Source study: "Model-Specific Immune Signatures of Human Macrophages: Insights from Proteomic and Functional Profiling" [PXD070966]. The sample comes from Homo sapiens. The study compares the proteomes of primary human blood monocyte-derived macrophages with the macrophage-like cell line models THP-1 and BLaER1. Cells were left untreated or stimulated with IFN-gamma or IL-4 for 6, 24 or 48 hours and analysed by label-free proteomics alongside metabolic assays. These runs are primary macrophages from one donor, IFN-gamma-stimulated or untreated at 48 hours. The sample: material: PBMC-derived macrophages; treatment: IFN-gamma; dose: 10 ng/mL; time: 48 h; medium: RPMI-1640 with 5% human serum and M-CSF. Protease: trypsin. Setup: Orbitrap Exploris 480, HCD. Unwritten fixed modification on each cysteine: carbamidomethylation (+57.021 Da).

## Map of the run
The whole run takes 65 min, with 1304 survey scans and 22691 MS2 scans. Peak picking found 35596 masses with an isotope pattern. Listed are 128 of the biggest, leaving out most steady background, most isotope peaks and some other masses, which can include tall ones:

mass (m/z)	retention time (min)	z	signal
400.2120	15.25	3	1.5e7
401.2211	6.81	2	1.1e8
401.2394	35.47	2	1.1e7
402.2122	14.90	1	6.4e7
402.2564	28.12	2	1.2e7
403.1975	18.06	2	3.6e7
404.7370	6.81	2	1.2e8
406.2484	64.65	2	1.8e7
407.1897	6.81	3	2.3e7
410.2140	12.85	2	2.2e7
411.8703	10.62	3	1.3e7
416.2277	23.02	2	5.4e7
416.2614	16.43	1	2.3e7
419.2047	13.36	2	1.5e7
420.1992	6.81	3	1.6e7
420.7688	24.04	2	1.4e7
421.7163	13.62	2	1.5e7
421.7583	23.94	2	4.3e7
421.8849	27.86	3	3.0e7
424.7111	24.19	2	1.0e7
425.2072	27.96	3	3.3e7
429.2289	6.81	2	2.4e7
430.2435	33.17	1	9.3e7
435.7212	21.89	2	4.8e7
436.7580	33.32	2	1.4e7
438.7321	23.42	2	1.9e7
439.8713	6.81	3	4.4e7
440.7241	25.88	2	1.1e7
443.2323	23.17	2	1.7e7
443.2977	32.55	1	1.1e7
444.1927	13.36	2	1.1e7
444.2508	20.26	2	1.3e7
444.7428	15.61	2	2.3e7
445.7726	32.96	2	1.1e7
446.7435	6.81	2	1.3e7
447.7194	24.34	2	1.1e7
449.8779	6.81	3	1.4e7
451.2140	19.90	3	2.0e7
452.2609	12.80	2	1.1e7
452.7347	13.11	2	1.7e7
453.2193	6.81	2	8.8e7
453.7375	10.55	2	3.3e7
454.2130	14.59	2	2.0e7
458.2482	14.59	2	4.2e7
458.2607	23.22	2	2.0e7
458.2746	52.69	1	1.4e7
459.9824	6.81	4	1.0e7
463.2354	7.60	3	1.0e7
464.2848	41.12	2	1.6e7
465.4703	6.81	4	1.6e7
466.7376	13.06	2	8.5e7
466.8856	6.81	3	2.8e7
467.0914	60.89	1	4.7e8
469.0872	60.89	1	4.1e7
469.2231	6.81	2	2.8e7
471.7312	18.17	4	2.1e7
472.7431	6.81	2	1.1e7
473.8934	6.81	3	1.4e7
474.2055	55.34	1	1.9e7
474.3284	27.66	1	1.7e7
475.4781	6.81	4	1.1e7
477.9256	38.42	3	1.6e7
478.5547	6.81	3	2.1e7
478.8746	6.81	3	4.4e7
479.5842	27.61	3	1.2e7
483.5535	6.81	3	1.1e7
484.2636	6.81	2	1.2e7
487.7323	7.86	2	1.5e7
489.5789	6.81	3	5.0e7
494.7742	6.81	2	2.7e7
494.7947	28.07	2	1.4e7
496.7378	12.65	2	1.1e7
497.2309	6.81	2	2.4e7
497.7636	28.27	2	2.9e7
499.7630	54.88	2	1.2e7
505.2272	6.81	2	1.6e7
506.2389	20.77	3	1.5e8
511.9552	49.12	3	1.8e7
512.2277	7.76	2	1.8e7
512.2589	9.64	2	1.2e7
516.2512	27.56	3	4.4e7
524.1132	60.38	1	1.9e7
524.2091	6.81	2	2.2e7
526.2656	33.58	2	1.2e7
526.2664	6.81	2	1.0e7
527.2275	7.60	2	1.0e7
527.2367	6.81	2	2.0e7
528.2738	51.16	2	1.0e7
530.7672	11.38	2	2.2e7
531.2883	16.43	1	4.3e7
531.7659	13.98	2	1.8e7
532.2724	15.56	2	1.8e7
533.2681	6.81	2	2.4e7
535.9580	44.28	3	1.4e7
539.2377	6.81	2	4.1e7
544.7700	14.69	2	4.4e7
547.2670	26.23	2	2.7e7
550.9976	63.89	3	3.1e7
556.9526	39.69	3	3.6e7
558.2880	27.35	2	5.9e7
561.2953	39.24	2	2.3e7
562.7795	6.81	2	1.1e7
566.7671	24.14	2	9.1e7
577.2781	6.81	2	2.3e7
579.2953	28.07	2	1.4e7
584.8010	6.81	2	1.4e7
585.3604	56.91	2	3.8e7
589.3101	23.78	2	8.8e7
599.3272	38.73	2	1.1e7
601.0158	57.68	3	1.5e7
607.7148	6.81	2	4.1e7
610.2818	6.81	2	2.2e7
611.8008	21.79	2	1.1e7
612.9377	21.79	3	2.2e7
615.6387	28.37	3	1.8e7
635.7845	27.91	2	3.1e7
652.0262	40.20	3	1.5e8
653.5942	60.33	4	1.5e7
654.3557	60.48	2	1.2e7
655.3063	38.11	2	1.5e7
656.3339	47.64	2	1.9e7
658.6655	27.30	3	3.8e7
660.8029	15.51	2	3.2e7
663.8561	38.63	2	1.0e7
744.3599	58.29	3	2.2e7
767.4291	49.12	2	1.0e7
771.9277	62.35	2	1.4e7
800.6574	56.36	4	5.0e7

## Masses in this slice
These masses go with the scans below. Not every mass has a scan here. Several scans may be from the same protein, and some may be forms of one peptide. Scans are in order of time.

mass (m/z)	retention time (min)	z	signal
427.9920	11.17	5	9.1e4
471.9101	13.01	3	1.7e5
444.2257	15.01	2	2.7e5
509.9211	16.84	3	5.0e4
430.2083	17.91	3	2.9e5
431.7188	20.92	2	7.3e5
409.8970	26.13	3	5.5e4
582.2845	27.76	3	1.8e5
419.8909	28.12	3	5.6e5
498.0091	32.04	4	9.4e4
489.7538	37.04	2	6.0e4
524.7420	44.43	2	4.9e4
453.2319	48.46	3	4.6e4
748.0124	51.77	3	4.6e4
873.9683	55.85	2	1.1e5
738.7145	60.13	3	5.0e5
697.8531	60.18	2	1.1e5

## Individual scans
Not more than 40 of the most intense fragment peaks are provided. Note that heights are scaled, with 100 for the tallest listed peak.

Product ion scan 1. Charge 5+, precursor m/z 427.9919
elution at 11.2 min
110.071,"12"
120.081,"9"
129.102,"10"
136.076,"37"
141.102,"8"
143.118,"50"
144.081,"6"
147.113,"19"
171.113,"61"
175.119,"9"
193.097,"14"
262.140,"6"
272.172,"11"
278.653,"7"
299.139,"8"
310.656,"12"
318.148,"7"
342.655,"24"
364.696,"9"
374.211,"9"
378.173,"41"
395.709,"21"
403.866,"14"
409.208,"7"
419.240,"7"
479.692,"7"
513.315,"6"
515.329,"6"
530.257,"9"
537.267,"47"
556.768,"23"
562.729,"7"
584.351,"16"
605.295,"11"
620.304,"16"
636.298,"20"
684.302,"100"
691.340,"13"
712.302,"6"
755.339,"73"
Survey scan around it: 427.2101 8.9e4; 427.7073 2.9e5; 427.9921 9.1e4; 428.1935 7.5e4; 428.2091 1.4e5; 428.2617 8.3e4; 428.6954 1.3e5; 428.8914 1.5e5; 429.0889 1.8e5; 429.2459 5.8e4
Peaks accounted for: 175.119 -> y1 +R | 272.172 -> y2 +P | 419.240 -> y3 +F | 278.653 -> y4²⁺ +H | 364.696 -> y6²⁺ +AT | 479.692 -> b9-H2O²⁺ | 110.071 -> H immonium | 120.081 -> F immonium
Hits: {"ENHGQADHSPSM(ox)TATHFPR": 0.90}
Protein: SH3 domain-binding protein 1 (SH3BP1, Q9Y3L3) (or a close relative)
Probable second peptide in the scan: VAM(ox)GAFDK (2+, m/z 427.71): 147.113 -> y1 | 171.113 -> b2 | 262.140 -> y2 | 318.148 -> b3 | 409.208 -> y3 | 537.267 -> y5 | 684.302 -> y6 | 755.339 -> y7

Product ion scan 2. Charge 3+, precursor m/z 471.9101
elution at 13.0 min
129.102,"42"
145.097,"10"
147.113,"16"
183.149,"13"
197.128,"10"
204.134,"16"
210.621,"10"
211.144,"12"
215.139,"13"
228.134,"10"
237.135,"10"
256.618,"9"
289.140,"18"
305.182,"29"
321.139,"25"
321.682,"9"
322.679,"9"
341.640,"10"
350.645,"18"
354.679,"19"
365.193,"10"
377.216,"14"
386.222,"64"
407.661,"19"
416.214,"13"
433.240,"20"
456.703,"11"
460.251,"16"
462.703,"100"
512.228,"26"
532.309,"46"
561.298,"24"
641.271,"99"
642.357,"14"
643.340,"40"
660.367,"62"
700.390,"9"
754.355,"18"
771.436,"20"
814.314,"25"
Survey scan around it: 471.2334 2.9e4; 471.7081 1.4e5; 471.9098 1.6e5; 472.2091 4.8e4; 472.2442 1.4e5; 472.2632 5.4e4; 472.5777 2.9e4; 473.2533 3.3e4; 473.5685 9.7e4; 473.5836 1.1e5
Peaks accounted for: 147.113 -> y1 +K | 204.134 -> y2 +G | 305.182 -> y3 +T | 433.240 -> y4 +Q | 532.309 -> y5 +V | 660.367 -> y6 +Q | 237.135 -> b2 +VH | 365.193 -> b4 +GA | 512.228 -> b5 +M(ox) | 256.618 -> b5²⁺ | 641.271 -> b6 +E | 321.139 -> b6²⁺ | 754.355 -> b7 +L | 129.102 -> y1-H2O | 416.214 -> y4-NH3 | 642.357 -> y6-H2O | 643.340 -> y6-NH3 | 321.682 -> y6-H2O²⁺ | 228.134 -> int(QV)
Hits: {"VHGAM(ox)ELQVQTGK": 0.99}
Protein: V-type immunoglobulin domain-containing suppressor of T-cell activation (VSIR, Q9H7M9)

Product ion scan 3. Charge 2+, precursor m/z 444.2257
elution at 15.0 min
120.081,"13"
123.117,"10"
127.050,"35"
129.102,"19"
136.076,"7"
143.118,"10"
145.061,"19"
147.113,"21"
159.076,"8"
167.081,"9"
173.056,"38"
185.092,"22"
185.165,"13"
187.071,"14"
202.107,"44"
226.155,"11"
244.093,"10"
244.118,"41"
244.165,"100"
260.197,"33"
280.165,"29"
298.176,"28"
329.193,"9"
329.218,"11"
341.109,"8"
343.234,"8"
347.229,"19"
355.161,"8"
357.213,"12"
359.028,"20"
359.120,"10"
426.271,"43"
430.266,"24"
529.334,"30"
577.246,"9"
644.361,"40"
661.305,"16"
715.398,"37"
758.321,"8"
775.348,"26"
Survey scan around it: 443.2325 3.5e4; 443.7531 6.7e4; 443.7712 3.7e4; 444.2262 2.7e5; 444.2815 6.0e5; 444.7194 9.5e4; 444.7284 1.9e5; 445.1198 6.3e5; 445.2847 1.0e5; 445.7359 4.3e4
Peaks accounted for: 147.113 -> y1 +K | 244.165 -> y2 +P | 343.234 -> y3 +V | 430.266 -> y4 +S | 529.334 -> y5 +V | 644.361 -> y6 +D | 715.398 -> y7 +A | 173.056 -> b2 +GD | 244.093 -> b3 +A | 359.120 -> b4 +D | 129.102 -> y1-H2O | 226.155 -> y2-H2O | 341.109 -> b4-H2O | 145.061 -> a2
Hits: {"GDADVSVPK": 0.99}
Protein: Neuroblast differentiation-associated protein AHNAK (AHNAK, Q09666)

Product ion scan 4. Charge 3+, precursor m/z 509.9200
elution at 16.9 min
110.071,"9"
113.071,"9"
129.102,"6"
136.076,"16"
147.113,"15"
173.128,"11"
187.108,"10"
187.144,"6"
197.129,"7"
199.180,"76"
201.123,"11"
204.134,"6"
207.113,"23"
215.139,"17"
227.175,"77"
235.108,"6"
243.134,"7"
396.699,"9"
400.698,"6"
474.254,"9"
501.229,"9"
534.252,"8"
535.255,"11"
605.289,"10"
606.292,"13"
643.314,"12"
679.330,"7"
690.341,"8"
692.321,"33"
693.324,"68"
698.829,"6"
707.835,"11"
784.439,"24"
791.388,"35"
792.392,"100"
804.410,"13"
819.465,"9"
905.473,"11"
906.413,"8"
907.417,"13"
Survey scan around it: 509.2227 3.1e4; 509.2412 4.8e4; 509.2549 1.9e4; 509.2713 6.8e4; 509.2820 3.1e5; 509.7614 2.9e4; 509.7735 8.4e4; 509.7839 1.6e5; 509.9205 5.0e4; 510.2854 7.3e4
Peaks accounted for: 147.113 -> y1 +K | 643.314 -> y10²⁺ | 707.835 -> y11²⁺ +E | 243.134 -> b2 +LE | 129.102 -> y1-H2O | 698.829 -> y11-H2O²⁺ | 215.139 -> a2 | 110.071 -> H immonium
Hits: {"LEEQLHNEM(ox)QLK": 0.50, "other": 0.50}
Protein: Rho-associated protein kinase 1 (ROCK1, Q13464), if the peptide is right

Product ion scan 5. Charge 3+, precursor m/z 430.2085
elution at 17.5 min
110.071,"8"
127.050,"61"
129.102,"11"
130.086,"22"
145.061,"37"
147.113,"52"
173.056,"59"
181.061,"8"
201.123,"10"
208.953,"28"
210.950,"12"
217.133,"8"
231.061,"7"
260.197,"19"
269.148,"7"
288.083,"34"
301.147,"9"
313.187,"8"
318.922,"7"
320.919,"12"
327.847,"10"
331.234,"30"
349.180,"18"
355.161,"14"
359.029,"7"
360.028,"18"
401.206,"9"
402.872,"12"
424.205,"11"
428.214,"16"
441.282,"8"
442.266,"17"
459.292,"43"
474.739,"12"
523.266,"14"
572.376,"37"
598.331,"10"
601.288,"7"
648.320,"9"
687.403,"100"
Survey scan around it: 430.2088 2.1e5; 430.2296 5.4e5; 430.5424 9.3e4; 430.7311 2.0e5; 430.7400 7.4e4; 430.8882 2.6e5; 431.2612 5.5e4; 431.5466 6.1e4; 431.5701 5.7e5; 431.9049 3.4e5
Peaks accounted for: 601.288 -> y5 | 301.147 -> y5²⁺ | 401.206 -> y7²⁺ +TV | 474.739 -> y8²⁺ +F | 523.266 -> y9²⁺ +P | 349.180 -> y9³⁺ | 269.148 -> y5-CH4SO²⁺ | 424.205 -> parent-H2O³⁺ | 110.071 -> H immonium
Hits: {"QDPFTVHM(ox)AAR": 0.90}
Protein: V-type proton ATPase subunit H (ATP6V1H, Q9UI12)
Probable second peptide in the scan: GDDLQAIK (2+, m/z 430.23): 147.113 -> y1 | 173.056 -> b2 | 260.197 -> y2 | 288.083 -> b3 | 331.234 -> y3 | 459.292 -> y4 | 572.376 -> y5 | 687.403 -> y6

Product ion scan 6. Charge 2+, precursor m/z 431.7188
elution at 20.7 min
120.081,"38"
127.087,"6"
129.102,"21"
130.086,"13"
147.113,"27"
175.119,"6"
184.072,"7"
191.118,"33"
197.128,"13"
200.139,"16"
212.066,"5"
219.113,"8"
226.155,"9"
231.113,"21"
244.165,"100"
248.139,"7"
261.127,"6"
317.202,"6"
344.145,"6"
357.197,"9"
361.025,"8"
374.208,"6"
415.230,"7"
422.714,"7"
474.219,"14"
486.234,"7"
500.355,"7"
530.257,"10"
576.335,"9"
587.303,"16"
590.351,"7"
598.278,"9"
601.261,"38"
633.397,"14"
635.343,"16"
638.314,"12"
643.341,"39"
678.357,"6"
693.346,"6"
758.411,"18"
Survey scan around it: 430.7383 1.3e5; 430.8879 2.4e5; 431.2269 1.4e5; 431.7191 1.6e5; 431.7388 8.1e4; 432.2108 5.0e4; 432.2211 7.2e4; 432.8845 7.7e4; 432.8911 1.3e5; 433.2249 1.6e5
Peaks accounted for: 147.113 -> y1 +K | 244.165 -> y2 +P | 474.219 -> y4 +DD | 587.303 -> y5 +L | 129.102 -> y1-H2O | 130.086 -> y1-NH3 | 226.155 -> y2-H2O | 486.234 -> b4-H2O | 601.261 -> b5-H2O | 248.139 -> a2 | 422.714 -> parent-H2O²⁺ | 344.145 -> int(LDD) | 120.081 -> F immonium
Hits: {"QFLDDPK": 0.99}
Protein: Allograft inflammatory factor 1 (AIF1, P55008)

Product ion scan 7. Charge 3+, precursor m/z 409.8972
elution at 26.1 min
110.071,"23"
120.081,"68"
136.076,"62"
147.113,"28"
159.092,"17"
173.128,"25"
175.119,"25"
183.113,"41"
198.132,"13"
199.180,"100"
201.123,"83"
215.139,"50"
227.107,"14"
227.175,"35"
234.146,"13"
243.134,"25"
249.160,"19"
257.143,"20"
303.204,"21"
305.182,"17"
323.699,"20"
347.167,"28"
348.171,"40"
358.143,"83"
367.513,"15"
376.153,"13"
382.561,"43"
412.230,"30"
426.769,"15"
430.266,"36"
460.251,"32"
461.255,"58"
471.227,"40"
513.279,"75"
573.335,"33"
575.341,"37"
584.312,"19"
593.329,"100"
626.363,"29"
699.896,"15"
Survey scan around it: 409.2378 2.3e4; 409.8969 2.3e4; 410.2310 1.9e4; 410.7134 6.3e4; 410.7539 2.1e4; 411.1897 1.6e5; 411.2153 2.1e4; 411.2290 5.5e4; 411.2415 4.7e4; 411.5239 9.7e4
Peaks accounted for: 147.113 -> y1 +K | 412.230 -> y4 +GAH | 513.279 -> y5 +T | 257.143 -> y5²⁺ | 626.363 -> y6 +I | 426.769 -> y8²⁺ +IL | 376.153 -> b3 +EVM(ox) | 358.143 -> b3-H2O | 471.227 -> b4-H2O | 584.312 -> b5-H2O | 201.123 -> a2 | 110.071 -> H immonium
Hits: {"EVM(ox)ILITGAHK": 0.99}
Protein: Glucosamine-6-phosphate deaminase 1 (GNPDA1, P46926) (or a close relative)

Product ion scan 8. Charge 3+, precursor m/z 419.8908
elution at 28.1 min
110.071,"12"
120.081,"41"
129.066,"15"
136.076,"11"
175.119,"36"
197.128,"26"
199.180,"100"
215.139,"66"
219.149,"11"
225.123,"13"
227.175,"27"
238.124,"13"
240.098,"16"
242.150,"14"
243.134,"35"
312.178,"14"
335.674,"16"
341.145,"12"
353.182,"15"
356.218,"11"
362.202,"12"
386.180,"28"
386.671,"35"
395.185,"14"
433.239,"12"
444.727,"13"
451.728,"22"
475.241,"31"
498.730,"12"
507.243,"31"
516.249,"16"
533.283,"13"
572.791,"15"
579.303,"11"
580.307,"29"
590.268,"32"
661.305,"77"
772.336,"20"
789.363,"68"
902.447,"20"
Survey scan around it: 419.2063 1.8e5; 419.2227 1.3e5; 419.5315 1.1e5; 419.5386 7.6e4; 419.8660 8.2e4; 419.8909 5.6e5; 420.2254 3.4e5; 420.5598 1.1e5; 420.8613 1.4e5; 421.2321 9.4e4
Peaks accounted for: 175.119 -> y1 +R | 312.178 -> y2 +H | 475.241 -> y3 +Y | 238.124 -> y3²⁺ | 590.268 -> y4 +D | 661.305 -> y5 +A | 789.363 -> y6 +Q | 395.185 -> y6²⁺ | 902.447 -> y7 +I | 451.728 -> y7²⁺ | 516.249 -> y8²⁺ +E | 572.791 -> y9²⁺ +L | 227.175 -> b2 +LL | 356.218 -> b3 +E | 772.336 -> y6-NH3 | 386.180 -> y6-H2O²⁺ | 386.671 -> y6-NH3²⁺ | 507.243 -> y8-H2O²⁺ | 199.180 -> a2 | 215.139 -> int(LE-CO) | 225.123 -> int(LE-H2O) | 242.150 -> int(IQ) | 243.134 -> int(LE) | 110.071 -> H immonium | 136.076 -> Y immonium
Hits: {"LLEIQADYHR": 0.99}
Protein: SH3 domain-binding protein 1 (SH3BP1, Q9Y3L3) (or a close relative)

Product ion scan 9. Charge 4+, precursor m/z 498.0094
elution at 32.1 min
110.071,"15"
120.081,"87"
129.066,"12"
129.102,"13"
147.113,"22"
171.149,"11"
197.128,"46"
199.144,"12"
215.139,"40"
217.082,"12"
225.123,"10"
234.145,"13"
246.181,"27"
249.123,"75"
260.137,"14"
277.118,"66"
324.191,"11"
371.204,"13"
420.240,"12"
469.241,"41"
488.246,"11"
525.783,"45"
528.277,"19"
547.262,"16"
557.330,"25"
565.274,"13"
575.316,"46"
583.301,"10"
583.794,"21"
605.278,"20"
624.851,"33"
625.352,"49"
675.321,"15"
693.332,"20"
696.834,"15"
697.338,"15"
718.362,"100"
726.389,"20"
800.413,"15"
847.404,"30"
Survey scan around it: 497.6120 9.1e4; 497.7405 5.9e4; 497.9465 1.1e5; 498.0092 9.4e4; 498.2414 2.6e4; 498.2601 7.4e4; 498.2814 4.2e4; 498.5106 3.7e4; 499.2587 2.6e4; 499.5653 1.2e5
Peaks accounted for: 147.113 -> y1 +K | 234.145 -> y2 +S | 371.204 -> y3 +H | 726.389 -> y6 +NQL | 420.240 -> y7²⁺ +I | 528.277 -> y9²⁺ +SE | 565.274 -> b5 | 693.332 -> b6 +Q | 129.102 -> y1-H2O | 583.301 -> y10-H2O²⁺ | 583.794 -> y10-NH3²⁺ | 547.262 -> b5-H2O | 675.321 -> b6-H2O | 110.071 -> H immonium
Hits: {"EQHGLQLQSEINQLHSK": 0.99}
Protein: Early endosome antigen 1 (EEA1, Q15075)

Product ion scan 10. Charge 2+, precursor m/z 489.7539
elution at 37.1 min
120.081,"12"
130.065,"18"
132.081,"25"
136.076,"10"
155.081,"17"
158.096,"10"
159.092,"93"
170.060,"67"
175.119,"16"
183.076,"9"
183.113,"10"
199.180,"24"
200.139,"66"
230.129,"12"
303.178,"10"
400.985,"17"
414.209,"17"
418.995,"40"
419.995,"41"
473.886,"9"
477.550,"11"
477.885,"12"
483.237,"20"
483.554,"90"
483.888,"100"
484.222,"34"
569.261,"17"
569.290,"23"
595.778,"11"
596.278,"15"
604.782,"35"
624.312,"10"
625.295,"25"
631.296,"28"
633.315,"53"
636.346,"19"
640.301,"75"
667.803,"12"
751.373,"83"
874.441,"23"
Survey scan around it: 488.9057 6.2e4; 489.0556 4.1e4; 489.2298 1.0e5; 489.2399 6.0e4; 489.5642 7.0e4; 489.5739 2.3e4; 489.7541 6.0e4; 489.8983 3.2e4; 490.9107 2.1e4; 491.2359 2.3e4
Peaks accounted for: 175.119 -> y1 +R | 636.346 -> y5 | 751.373 -> y6 +D | 200.139 -> a2 | 120.081 -> F immonium
Hits: {"NIDNFLSR": 0.90}
Protein: Rho-associated protein kinase 1 (ROCK1, Q13464)

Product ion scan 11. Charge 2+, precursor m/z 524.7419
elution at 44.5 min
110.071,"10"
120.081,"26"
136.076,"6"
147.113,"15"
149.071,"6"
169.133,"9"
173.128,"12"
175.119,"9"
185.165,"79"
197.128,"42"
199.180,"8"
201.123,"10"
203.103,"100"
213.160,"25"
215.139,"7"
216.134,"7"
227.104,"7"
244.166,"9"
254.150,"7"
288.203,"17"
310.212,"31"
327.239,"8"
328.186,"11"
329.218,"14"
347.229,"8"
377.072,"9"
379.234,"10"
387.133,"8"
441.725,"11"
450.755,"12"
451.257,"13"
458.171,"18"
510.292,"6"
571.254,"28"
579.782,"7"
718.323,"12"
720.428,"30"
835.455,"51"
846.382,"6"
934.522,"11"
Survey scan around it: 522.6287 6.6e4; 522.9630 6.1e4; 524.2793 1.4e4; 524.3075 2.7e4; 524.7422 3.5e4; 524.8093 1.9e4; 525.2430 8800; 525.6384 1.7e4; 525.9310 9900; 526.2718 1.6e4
Peaks accounted for: none made
Hits: unknown
A peptide near this m/z would explain some peaks: LVDPLYSIK (2+, m/z 524.31): 147.113 -> y1 | 213.160 -> b2 | 328.186 -> b3 | 347.229 -> y3 | 510.292 -> y4 | 720.428 -> y6 | 835.455 -> y7 | 934.522 -> y8

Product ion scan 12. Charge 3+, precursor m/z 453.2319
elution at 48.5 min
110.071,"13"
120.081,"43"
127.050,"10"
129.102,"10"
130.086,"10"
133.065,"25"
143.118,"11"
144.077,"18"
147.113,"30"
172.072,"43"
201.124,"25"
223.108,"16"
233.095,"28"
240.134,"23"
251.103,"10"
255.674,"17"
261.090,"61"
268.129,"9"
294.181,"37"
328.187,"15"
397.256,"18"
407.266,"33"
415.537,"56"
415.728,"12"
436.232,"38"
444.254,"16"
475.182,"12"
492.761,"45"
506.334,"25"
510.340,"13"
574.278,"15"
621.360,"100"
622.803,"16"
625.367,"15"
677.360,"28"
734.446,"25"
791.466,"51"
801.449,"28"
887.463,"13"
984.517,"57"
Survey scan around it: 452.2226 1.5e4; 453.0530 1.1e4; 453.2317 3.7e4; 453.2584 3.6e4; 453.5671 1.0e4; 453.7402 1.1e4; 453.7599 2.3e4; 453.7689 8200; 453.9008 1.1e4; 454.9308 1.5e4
Peaks accounted for: 147.113 -> y1 +K | 397.256 -> y3 +HL | 510.340 -> y4 +L | 255.674 -> y4²⁺ | 625.367 -> y5 +D | 887.463 -> y7 +DF | 984.517 -> y8 +P | 492.761 -> y8²⁺ | 574.278 -> y9²⁺ +M(diox) | 622.803 -> y10²⁺ +P | 415.537 -> y10³⁺ | 129.102 -> y1-H2O | 130.086 -> y1-NH3 | 475.182 -> int(PDFD) | 110.071 -> H immonium | 120.081 -> F immonium
Hits: {"IPM(diox)PDFDLHLK": 0.90}
Protein: Neuroblast differentiation-associated protein AHNAK (AHNAK, Q09666)

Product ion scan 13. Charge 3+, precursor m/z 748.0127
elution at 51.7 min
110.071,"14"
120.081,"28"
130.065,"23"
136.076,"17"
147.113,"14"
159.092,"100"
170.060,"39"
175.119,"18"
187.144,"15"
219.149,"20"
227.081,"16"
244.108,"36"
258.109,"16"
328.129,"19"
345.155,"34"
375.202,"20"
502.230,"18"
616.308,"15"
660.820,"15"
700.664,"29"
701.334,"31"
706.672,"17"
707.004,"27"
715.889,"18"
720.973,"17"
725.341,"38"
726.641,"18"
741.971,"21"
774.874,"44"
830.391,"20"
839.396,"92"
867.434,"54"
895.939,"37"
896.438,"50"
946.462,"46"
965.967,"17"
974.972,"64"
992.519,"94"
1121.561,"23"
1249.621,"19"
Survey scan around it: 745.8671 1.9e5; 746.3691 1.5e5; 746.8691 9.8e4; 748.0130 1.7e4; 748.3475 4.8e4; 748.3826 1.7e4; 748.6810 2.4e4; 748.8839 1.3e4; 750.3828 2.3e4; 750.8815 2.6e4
Peaks accounted for: 175.119 -> y1 +R | 244.108 -> b2 +WG | 345.155 -> b3 +T | 110.071 -> H immonium | 120.081 -> F immonium | 136.076 -> Y immonium | 159.092 -> W immonium
Hits: {"WGTIEVENTTH(ox)CEFAYLR": 0.30, "other": 0.70}
Protein: Septin-9 (SEPTIN9, Q9UHD8), if the peptide is right

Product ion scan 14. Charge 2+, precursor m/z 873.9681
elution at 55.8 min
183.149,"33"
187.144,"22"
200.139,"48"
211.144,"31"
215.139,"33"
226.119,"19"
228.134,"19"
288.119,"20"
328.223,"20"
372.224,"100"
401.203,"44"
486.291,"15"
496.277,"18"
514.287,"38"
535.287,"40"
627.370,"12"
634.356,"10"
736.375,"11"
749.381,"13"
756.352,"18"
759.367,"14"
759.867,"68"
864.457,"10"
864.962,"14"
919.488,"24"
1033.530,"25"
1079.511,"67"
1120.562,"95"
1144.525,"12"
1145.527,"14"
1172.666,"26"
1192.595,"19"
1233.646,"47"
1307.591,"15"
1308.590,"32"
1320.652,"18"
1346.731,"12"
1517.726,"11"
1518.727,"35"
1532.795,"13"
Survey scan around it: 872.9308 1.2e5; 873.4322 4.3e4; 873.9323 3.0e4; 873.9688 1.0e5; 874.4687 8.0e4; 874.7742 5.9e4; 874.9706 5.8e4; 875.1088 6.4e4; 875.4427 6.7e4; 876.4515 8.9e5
Peaks accounted for: 372.224 -> y3 +PQK | 535.287 -> y4 +Y | 634.356 -> y5 +V | 749.381 -> y6 +D | 919.488 -> y8 +GI | 1033.530 -> y9 +N | 1120.562 -> y10 +S | 1233.646 -> y11 +L | 1346.731 -> y12 +L | 1532.795 -> y14 +AD | 215.139 -> b2 +IT | 401.203 -> b4 +AD | 514.287 -> b5 +L | 627.370 -> b6 +L | 496.277 -> b5-H2O | 187.144 -> a2 | 486.291 -> a5 | 864.962 -> parent-H2O²⁺ | 226.119 -> int(PQ) | 288.119 -> int(TAD)
Hits: {"ITADLLSNGIDVYPQK": 0.99}
Protein: Septin-9 (SEPTIN9, Q9UHD8)

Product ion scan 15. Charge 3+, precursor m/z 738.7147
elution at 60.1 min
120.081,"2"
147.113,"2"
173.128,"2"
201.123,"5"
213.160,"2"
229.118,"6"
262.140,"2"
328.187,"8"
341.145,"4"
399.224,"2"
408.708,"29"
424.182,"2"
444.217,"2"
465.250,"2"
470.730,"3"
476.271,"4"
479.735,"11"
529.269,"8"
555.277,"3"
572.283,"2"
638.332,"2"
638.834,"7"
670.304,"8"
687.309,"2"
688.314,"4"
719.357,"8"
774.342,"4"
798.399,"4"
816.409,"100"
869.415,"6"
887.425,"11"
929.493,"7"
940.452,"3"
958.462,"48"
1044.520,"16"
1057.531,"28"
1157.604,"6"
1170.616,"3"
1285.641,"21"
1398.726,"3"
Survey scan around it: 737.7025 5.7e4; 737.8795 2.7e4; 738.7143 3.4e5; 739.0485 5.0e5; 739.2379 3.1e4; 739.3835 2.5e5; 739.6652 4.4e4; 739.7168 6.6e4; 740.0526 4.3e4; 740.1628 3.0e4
Peaks accounted for: 147.113 -> y1 +K | 262.140 -> y2 +D | 476.271 -> y4 +TL | 719.357 -> y7 +GAD | 816.409 -> y8 +P | 408.708 -> y8²⁺ | 929.493 -> y9 +I | 465.250 -> y9²⁺ | 1044.520 -> y10 +D | 1157.604 -> y11 +I | 572.283 -> b5 | 687.309 -> b6 +D | 774.342 -> b7 +S | 887.425 -> b8 +L | 444.217 -> b8²⁺ | 958.462 -> b9 +A | 479.735 -> b9²⁺ | 1057.531 -> b10 +V | 529.269 -> b10²⁺ | 1170.616 -> b11 +I | 1285.641 -> b12 +D | 1398.726 -> b13 +I | 798.399 -> y8-H2O | 869.415 -> b8-H2O | 940.452 -> b9-H2O | 470.730 -> b9-H2O²⁺ | 173.128 -> int(VT-CO) | 201.123 -> int(VT) | 213.160 -> int(VI) | 229.118 -> int(ID) | 328.187 -> int(VID) | 341.145 -> int(PGAD) | 399.224 -> int(AVID) | 555.277 -> int(PGADTL) | 120.081 -> F immonium
Hits: {"SVTHFDSLAVIDIPGADTLDK": 0.99}
Protein: Long-chain-fatty-acid--CoA ligase 4 (ACSL4, O60488)

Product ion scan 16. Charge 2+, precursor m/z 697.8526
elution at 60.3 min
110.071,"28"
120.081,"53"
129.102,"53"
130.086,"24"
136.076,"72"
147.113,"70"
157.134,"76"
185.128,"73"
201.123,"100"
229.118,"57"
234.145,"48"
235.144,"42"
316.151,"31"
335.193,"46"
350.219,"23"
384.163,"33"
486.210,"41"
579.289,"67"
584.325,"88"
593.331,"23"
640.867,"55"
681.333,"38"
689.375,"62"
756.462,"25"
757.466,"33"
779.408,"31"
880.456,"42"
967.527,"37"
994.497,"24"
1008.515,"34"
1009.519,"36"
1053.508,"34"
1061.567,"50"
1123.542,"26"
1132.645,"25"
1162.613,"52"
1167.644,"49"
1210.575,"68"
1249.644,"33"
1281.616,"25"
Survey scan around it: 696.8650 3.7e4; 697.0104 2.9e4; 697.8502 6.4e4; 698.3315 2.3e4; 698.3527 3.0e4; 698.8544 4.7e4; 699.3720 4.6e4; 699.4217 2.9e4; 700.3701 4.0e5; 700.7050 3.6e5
Peaks accounted for: 147.113 -> y1 +K | 593.331 -> y5 | 779.408 -> y6 +W | 880.456 -> y7 +T | 1008.515 -> y9 +GA | 1123.542 -> y10 +D | 1210.575 -> y11 +S | 1281.616 -> y12 +A | 185.128 -> b2 +LA | 129.102 -> y1-H2O | 130.086 -> y1-NH3 | 157.134 -> a2 | 120.081 -> F immonium | 1009.519 -> y9+i
Hits: {"LASDGATWADIFK": 0.99}
Protein: Putative phospholipase B-like 2 (PLBD2, Q8NHP8)

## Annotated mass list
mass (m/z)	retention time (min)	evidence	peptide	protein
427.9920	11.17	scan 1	ENHGQADHSPSM(ox)TATHFPR	SH3BP1 (or a close relative)
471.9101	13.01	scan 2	VHGAM(ox)ELQVQTGK	VSIR
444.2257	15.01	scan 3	GDADVSVPK	AHNAK
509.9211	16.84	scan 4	LEEQLHNEM(ox)QLK (uncertain)	ROCK1, if the peptide is right
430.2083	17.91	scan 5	QDPFTVHM(ox)AAR	ATP6V1H
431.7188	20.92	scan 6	QFLDDPK	AIF1
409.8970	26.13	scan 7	EVM(ox)ILITGAHK	GNPDA1 (or a close relative)
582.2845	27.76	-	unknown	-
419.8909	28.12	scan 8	LLEIQADYHR	SH3BP1 (or a close relative)
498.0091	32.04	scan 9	EQHGLQLQSEINQLHSK	EEA1
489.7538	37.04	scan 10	NIDNFLSR	ROCK1
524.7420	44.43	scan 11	unknown	-
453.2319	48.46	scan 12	IPM(diox)PDFDLHLK	AHNAK
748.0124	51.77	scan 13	WGTIEVENTTH(ox)CEFAYLR (only a guess)	SEPTIN9, if the peptide is right
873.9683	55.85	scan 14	ITADLLSNGIDVYPQK	SEPTIN9
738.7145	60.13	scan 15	SVTHFDSLAVIDIPGADTLDK	ACSL4
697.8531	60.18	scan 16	LASDGATWADIFK	PLBD2

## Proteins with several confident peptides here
- Scans 1 and 8: 2 peptides of SH3 domain-binding protein 1 (SH3BP1, Q9Y3L3). These scans cover residues 230-239 and 254-272 of its 701 residues. Each could also come from a close relative.
- Scans 3 and 12: 2 peptides of Neuroblast differentiation-associated protein AHNAK (AHNAK, Q09666). These scans cover residues 1871-1879 and 2963-2973 of its 5890 residues.